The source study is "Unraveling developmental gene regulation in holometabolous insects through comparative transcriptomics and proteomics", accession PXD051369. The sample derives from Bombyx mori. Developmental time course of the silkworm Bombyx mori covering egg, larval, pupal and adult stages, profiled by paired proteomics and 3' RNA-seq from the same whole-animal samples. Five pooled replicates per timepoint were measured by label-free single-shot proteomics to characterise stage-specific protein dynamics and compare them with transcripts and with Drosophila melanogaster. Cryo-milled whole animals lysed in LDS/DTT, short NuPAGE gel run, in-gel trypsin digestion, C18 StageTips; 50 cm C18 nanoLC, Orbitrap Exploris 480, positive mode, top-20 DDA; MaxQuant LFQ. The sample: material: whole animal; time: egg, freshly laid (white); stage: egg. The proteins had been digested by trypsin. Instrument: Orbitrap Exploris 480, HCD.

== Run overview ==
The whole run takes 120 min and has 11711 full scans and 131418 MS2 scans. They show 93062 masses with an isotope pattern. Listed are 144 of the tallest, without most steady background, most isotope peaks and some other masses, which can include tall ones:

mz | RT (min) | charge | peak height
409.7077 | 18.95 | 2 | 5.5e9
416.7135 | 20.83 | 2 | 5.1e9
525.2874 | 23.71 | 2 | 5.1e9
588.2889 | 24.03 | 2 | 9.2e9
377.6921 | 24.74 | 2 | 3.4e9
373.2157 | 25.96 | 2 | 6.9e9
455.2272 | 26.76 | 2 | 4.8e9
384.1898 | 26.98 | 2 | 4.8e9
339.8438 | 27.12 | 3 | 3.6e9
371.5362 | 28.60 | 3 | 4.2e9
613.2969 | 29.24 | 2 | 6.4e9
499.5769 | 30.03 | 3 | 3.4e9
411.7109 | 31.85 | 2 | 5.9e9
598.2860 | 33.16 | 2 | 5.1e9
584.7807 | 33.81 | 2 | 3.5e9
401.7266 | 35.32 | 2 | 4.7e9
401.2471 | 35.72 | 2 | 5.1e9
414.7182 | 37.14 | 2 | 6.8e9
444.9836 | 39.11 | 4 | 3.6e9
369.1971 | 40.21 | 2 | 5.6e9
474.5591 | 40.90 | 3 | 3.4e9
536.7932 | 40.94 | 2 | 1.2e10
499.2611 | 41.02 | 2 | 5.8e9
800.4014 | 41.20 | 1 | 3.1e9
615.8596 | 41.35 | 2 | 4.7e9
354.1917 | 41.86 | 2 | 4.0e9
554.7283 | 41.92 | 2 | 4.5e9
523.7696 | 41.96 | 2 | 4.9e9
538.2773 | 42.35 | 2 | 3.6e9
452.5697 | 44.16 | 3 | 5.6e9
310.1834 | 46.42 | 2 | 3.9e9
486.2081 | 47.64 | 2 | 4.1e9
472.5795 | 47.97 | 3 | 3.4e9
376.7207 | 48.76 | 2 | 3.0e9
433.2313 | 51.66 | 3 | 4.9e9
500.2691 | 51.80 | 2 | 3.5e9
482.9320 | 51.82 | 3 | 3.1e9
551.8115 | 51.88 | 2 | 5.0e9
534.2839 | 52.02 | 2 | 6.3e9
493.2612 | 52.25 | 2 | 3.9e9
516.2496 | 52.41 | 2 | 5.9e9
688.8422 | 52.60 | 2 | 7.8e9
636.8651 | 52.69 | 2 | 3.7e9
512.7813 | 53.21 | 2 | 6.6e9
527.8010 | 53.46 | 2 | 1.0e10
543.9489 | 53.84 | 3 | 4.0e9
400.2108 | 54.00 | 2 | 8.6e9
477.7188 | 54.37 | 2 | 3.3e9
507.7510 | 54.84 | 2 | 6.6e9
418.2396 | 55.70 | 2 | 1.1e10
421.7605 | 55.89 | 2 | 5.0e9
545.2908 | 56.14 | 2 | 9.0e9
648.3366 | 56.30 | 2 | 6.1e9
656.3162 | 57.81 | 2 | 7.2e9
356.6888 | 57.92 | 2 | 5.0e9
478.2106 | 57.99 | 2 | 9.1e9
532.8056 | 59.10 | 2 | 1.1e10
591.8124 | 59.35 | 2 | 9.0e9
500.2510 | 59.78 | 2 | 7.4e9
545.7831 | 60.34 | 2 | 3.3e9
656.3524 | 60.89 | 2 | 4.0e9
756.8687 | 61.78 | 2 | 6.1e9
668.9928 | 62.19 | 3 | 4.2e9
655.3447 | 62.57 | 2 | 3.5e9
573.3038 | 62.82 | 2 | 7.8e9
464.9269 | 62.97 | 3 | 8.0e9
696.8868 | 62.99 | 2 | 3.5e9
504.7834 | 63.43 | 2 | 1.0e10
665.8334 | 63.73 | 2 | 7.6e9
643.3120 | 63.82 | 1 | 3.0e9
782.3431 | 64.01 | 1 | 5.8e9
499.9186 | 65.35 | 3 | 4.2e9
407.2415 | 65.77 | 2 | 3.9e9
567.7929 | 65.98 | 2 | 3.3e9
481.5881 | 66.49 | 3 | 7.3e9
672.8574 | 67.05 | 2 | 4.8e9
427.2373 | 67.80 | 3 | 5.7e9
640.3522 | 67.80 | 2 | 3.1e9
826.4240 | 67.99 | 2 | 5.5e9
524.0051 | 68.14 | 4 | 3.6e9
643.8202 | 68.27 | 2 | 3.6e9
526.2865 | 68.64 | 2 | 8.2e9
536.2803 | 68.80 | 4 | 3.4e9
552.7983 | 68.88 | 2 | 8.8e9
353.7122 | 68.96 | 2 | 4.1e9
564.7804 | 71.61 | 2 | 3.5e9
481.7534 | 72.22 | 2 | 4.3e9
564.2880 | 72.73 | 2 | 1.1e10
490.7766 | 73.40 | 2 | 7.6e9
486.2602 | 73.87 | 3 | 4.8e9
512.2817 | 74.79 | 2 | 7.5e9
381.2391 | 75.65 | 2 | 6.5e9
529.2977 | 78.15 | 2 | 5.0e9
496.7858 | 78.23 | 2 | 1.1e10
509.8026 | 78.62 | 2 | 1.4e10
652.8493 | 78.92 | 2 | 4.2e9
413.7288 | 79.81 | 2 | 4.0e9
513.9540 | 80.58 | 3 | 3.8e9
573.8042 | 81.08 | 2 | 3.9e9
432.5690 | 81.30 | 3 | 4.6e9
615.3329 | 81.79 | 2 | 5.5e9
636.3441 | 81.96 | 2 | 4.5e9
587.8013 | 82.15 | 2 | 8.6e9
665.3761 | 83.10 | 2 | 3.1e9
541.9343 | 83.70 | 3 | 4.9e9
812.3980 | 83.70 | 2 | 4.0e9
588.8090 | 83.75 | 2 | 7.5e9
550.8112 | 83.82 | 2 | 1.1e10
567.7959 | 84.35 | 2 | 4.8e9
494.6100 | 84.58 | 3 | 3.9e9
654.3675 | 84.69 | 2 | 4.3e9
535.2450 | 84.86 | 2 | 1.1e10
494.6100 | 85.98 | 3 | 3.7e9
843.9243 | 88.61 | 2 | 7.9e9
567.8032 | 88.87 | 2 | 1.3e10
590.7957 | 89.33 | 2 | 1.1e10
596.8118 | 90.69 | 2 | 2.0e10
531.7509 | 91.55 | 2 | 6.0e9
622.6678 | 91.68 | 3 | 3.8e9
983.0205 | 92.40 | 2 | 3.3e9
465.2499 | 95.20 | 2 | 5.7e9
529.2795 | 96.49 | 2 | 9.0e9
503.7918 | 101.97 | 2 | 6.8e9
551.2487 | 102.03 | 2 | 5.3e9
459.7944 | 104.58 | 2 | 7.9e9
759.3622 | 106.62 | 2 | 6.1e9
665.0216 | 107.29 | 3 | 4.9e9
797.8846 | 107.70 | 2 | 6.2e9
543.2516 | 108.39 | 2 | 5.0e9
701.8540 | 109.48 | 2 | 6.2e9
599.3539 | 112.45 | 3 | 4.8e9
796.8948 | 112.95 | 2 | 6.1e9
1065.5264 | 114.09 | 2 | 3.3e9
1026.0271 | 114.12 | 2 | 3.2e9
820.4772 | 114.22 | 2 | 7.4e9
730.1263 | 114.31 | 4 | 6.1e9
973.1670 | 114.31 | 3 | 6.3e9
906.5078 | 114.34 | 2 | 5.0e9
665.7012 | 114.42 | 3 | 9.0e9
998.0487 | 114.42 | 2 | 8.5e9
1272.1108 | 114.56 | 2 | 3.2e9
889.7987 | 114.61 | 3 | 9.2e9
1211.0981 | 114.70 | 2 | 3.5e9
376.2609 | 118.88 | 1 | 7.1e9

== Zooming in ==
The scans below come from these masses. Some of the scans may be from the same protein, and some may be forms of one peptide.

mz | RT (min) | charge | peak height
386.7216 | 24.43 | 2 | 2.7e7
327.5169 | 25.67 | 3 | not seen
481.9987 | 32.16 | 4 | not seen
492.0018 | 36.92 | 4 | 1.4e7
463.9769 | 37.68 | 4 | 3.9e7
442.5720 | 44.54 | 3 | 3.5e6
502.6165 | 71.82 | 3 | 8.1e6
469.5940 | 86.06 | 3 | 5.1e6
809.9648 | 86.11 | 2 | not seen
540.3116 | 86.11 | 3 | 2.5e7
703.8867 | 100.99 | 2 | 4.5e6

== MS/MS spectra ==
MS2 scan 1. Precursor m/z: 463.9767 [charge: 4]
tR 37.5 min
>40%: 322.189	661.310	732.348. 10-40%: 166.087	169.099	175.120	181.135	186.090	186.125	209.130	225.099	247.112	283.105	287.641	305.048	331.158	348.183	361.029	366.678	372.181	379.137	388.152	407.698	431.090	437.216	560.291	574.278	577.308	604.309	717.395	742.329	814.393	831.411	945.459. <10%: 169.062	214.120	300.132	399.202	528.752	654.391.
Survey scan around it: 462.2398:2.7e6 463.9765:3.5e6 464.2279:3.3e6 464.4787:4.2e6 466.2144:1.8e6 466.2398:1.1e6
Top candidate: VM(ox)K(cam)QYGQNVASHDFR
Reliability: moderate
Close rivals: (cam)-VM(ox)KQYGQNVASHDFR (very weak)
Positional isomers that this scan does not fully resolve.
Fragment ions for the first candidate: [(175.120, "y1+"), (322.189, "y2+"), (437.216, "y3+"), (574.278, "y4+"), (287.641, "y4++"), (661.310, "y5+"), (331.158, "y5++"), (732.348, "y6+"), (366.678, "y6++"), (831.411, "y7+"), (945.459, "y8+"), (247.112, "b2+"), (560.291, "b4+"), (814.393, "y7-NH3+"), (407.698, "y7-NH3++"), (528.752, "y9-NH3++"), (186.090, "internal GQ"), (186.125, "internal NV-CO"), (214.120, "internal NV"), (225.099, "internal SH"), (300.132, "internal GQN"), (399.202, "internal GQNV")]

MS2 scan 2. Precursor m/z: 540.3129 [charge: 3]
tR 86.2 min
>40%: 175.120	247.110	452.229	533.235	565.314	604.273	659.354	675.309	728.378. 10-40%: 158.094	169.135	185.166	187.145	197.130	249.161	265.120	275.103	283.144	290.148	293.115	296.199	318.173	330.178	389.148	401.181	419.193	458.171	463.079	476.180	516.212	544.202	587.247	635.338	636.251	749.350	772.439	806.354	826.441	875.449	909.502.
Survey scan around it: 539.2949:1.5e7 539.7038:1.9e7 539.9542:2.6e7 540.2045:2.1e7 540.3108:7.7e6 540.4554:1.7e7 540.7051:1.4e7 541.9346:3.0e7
Top candidate: IVPVVMAHLPAGTSAR
Reliability: moderate
Fragment ions: [(175.120, "y1+"), (659.354, "y7+"), (330.178, "y7++"), (772.439, "y8+"), (909.502, "y9+"), (158.094, "y1-NH3+"), (185.166, "a2+"), (296.199, "internal VPV"), (635.338, "internal PVVMAH")]

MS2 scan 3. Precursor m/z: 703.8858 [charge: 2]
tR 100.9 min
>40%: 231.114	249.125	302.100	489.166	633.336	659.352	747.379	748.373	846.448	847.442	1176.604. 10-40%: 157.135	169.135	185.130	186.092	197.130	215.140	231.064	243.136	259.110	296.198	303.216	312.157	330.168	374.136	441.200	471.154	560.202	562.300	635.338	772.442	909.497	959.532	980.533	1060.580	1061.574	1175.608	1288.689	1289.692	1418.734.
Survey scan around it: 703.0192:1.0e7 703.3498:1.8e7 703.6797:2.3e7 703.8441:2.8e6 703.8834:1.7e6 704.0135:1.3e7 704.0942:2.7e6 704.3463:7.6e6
Top candidate: PVVMAHLPAGTSAR
Reliability: very strong
Fragment ions: [(562.300, "y6+"), (659.352, "y7+"), (772.442, "y8+"), (909.497, "y9+"), (980.533, "y10+"), (197.130, "b2+"), (296.198, "b3+"), (635.338, "b6+"), (169.135, "a2+")]

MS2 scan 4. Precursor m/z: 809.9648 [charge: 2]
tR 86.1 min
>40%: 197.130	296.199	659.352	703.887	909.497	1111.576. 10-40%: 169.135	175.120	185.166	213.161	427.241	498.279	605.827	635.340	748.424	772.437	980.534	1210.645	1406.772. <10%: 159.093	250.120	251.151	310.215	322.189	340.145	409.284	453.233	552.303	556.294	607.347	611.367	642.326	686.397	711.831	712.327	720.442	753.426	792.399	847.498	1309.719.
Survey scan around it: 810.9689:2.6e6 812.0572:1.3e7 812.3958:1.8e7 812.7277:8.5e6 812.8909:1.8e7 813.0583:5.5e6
Against scan 3, this peptide measures about 212.16 Da heavier. Recurring here: that scan's y7+, y8+, y9+ and y10+. Shifted by that mass: scan 3's b2+ to 409.284 (b4+ here), b6+ to 847.498 (b8+ here).
Top candidate: IVPVVMAHLPAGTSAR
Reliability: very strong
Fragment ions: [(175.120, "y1+"), (659.352, "y7+"), (772.437, "y8+"), (909.497, "y9+"), (980.534, "y10+"), (1111.576, "y11+"), (556.294, "y11++"), (1210.645, "y12+"), (605.827, "y12++"), (1309.719, "y13+"), (1406.772, "y14+"), (703.887, "y14++"), (753.426, "y15++"), (213.161, "b2+"), (310.215, "b3+"), (409.284, "b4+"), (847.498, "b8+"), (642.326, "y7-NH3+"), (185.166, "a2+"), (169.135, "internal VP-CO"), (197.130, "internal VP"), (251.151, "internal HL"), (296.199, "internal VPV"), (322.189, "internal AHL"), (340.145, "internal MAH"), (427.241, "internal PVVM"), (453.233, "internal MAHL"), (498.279, "internal PVVMA"), (635.340, "internal PVVMAH")]

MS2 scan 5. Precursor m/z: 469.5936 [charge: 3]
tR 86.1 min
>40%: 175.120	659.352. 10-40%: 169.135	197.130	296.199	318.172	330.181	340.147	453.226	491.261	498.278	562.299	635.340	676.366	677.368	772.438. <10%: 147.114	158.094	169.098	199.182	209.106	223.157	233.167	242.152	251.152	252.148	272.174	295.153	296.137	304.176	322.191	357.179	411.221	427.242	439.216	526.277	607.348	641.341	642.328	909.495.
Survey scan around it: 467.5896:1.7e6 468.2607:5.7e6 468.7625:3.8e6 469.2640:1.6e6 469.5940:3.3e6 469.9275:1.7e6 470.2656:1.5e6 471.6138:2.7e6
Same neutral mass as scan 3, at another charge, but 15 min earlier. Recurring here: scan 3's b2+, b3+, b6+, y6+, y7+, y8+ and y9+.
Top candidate: PVVMAHLPAGTSAR
Reliability: very strong
Fragment ions: [(175.120, "y1+"), (491.261, "y5+"), (562.299, "y6+"), (659.352, "y7+"), (330.181, "y7++"), (772.438, "y8+"), (909.495, "y9+"), (197.130, "b2+"), (296.199, "b3+"), (427.242, "b4+"), (498.278, "b5+"), (635.340, "b6+"), (318.172, "b6++"), (158.094, "y1-NH3+"), (641.341, "y7-H2O+"), (642.328, "y7-NH3+"), (169.135, "a2+"), (607.348, "a6+"), (169.098, "internal PA"), (209.106, "internal AH"), (223.157, "internal HL-CO"), (251.152, "internal HL"), (322.191, "internal AHL"), (340.147, "internal MAH"), (439.216, "internal VMAH")]

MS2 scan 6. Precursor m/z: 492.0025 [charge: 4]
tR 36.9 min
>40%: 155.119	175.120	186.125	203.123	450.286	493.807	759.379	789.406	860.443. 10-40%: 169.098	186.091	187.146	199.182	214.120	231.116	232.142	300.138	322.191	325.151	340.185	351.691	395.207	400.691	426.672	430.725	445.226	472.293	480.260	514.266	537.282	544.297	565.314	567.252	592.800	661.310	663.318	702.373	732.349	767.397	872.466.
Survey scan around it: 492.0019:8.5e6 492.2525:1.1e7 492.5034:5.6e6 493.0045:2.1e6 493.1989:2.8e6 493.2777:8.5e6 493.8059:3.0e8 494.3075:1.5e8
Top candidate: VMK(cam)QYGQNVASHDFRK
Reliability: weak
Close rivals: (cam)-VMKQYGQNVASHDFRK (very weak)
Positional isomers that this scan does not fully resolve.
Fragment ions for the first candidate: [(450.286, "y3+"), (565.314, "y4+"), (702.373, "y5+"), (351.691, "y5++"), (789.406, "y6+"), (395.207, "y6++"), (860.443, "y7+"), (430.725, "y7++"), (480.260, "y8++"), (537.282, "y9++"), (231.116, "b2+"), (544.297, "b4+"), (592.800, "y10-NH3++"), (203.123, "a2+"), (445.226, "internal MK(cam)Q")]

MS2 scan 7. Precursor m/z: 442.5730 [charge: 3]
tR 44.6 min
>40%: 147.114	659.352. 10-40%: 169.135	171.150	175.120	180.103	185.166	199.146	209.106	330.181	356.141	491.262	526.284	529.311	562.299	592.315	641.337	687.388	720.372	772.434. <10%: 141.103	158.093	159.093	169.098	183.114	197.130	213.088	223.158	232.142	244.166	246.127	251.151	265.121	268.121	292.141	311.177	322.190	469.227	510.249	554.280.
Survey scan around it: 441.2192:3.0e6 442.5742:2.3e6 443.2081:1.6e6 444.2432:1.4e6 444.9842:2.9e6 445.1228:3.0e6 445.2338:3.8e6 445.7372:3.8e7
Relative to scan 3, the neutral mass is about 81.06 Da lighter. Recurring here: that scan's y6+, y7+ and y8+. Shifted by that mass: that scan's b6+ to 554.280 (b5+ here).
Top candidate: VVM(ox)AHLPAGTSAR
Reliability: strong
Fragment ions: [(175.120, "y1+"), (491.262, "y5+"), (562.299, "y6+"), (659.352, "y7+"), (330.181, "y7++"), (772.434, "y8+"), (199.146, "b2+"), (554.280, "b5+"), (158.093, "y1-NH3+"), (641.337, "y7-H2O+"), (171.150, "a2+"), (526.284, "a5+"), (141.103, "internal PA-CO"), (169.098, "internal PA"), (209.106, "internal AH"), (223.158, "internal HL-CO"), (251.151, "internal HL"), (322.190, "internal AHL"), (356.141, "internal M(ox)AH"), (469.227, "internal M(ox)AHL")]

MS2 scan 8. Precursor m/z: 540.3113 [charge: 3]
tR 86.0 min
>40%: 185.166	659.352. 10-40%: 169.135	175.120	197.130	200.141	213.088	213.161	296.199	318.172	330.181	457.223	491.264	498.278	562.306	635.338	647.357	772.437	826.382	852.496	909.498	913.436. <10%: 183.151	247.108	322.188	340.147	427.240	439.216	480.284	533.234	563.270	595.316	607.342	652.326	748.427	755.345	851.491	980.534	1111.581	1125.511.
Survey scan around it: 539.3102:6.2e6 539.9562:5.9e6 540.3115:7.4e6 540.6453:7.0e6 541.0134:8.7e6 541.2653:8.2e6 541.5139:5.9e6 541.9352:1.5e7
Same neutral mass as scan 4, in a different charge state and at about the same time. Shared peaks include scan 4's b2+, y1+, y7+, y8+, y9+, y10+ and y11+.
Top candidate: IVPVVMAHLPAGTSAR
Reliability: very strong
Fragment ions: [(175.120, "y1+"), (491.264, "y5+"), (659.352, "y7+"), (330.181, "y7++"), (772.437, "y8+"), (909.498, "y9+"), (980.534, "y10+"), (1111.581, "y11+"), (213.161, "b2+"), (185.166, "a2+"), (169.135, "internal VP-CO"), (197.130, "internal VP"), (296.199, "internal VPV"), (322.188, "internal AHL"), (340.147, "internal MAH"), (427.240, "internal PVVM"), (439.216, "internal VMAH"), (498.278, "internal PVVMA"), (635.338, "internal PVVMAH")]

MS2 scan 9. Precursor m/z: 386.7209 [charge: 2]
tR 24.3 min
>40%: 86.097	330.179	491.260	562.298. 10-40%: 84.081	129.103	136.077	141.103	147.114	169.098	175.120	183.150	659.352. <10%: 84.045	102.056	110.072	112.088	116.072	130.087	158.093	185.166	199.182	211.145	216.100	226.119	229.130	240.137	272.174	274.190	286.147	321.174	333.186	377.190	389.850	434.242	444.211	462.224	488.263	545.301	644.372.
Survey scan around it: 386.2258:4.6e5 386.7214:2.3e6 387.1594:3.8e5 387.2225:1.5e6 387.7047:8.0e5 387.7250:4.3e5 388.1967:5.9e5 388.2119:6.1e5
Relative to scan 5, this peptide measures about 634.33 Da lighter. Recurring here: scan 5's y1+, y5+, y6+, y7+ and y7++.
Top candidate: LPAGTSAR
Reliability: very strong
Fragment ions: [(175.120, "y1+"), (434.242, "y4+"), (491.260, "y5+"), (562.298, "y6+"), (659.352, "y7+"), (330.179, "y7++"), (211.145, "b2+"), (158.093, "y1-NH3+"), (229.130, "y2-NH3+"), (321.174, "y7-H2O++"), (183.150, "a2+"), (141.103, "internal PA-CO"), (169.098, "internal PA"), (226.119, "internal PAG"), (86.097, "immonium L/I"), (112.088, "immonium R-NH3")]

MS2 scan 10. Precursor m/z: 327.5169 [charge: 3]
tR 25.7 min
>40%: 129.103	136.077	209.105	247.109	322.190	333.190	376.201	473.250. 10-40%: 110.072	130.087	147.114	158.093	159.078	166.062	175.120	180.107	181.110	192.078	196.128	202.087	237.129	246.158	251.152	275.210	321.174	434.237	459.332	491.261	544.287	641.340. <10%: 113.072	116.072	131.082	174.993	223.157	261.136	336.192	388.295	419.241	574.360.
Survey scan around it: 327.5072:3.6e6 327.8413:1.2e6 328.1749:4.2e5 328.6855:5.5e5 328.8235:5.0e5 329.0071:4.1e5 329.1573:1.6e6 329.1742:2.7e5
Relative to scan 9, this peptide measures about 208.10 Da heavier. Shared peaks include scan 9's y1+, y4+ and y5+. Shifted by that mass: scan 9's b2+ to 419.241 (b4+ here).
Top candidate: AHLPAGTSAR
Reliability: very strong
Fragment ions: [(175.120, "y1+"), (246.158, "y2+"), (333.190, "y3+"), (434.237, "y4+"), (491.261, "y5+"), (209.105, "b2+"), (322.190, "b3+"), (419.241, "b4+"), (158.093, "y1-NH3+"), (473.250, "y5-H2O+"), (237.129, "y5-H2O++"), (544.287, "y6-H2O+"), (641.340, "y7-H2O+"), (321.174, "y7-H2O++"), (181.110, "a2+"), (131.082, "internal GT-CO"), (159.078, "internal GT"), (223.157, "internal HL-CO"), (251.152, "internal HL"), (110.072, "immonium H")]

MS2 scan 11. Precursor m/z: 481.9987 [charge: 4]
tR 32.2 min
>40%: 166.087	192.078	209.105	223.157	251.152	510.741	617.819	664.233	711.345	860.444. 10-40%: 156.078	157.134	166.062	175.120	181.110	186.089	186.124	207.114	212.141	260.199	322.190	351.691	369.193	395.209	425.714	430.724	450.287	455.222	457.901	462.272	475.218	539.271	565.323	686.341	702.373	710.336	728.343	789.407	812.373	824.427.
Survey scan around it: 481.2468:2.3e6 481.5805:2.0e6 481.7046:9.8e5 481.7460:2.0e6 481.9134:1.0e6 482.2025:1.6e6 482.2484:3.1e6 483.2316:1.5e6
Top candidate: VM(ox)KQYGQNVASHDFRK as its M+1 isotope
Reliability: strong
Fragment ions: [(450.287, "y3+"), (565.323, "y4+"), (702.373, "y5+"), (351.691, "y5++"), (789.407, "y6+"), (395.209, "y6++"), (860.444, "y7+"), (430.724, "y7++"), (711.345, "y12++")]

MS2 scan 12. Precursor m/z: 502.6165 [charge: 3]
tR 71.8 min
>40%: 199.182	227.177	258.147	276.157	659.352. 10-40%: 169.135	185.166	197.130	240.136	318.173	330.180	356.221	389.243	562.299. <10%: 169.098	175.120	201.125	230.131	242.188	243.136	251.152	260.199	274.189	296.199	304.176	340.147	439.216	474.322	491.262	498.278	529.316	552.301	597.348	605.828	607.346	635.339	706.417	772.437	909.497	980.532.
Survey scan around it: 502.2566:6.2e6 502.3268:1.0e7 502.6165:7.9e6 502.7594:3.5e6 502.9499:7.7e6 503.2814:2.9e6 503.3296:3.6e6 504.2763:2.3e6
Relative to scan 5, this peptide measures about 99.07 Da heavier. The peaks in common include scan 5's y1+, y5+, y6+, y7+, y7++, y8+ and y9+. Shifted by that mass: scan 5's b2+ to 296.199 (b3+ here), b5+ to 597.348 (b6+ here).
Top candidate: VPVVMAHLPAGTSAR
Reliability: very strong
Fragment ions: [(175.120, "y1+"), (491.262, "y5+"), (562.299, "y6+"), (659.352, "y7+"), (330.180, "y7++"), (772.437, "y8+"), (909.497, "y9+"), (980.532, "y10+"), (605.828, "y12++"), (197.130, "b2+"), (296.199, "b3+"), (597.348, "b6+"), (169.135, "a2+"), (340.147, "internal MAH"), (439.216, "internal VMAH"), (498.278, "internal PVVMA"), (635.339, "internal PVVMAH")]

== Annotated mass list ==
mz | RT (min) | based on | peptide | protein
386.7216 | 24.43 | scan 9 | LPAGTSAR | Egg-specific protein (Q17219)
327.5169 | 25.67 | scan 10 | AHLPAGTSAR | Egg-specific protein (Q17219)
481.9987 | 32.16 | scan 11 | VM(ox)KQYGQNVASHDFRK as its M+1 isotope | Egg-specific protein (Q17219)
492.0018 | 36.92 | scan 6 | VMK(cam)QYGQNVASHDFRK (uncertain) | Egg-specific protein (Q17219), if the peptide is right
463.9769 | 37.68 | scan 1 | VM(ox)K(cam)QYGQNVASHDFR (uncertain) | Egg-specific protein (Q17219), if the peptide is right
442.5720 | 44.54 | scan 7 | VVM(ox)AHLPAGTSAR | Egg-specific protein (Q17219)
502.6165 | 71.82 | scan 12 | VPVVMAHLPAGTSAR | Egg-specific protein (Q17219)
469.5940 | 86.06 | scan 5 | PVVMAHLPAGTSAR | Egg-specific protein (Q17219)
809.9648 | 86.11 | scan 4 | IVPVVMAHLPAGTSAR | Egg-specific protein (Q17219)
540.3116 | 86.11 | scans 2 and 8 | IVPVVMAHLPAGTSAR | Egg-specific protein (Q17219)
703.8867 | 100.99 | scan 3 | PVVMAHLPAGTSAR | Egg-specific protein (Q17219)

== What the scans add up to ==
- Scans 3, 4, 5, 7, 8, 9, 10, 11 and 12: 7 peptides of Egg-specific protein (693022, Q17219). These scans cover residues 434-465 of its 559 residues. Scans 1, 2 and 6 may belong here too.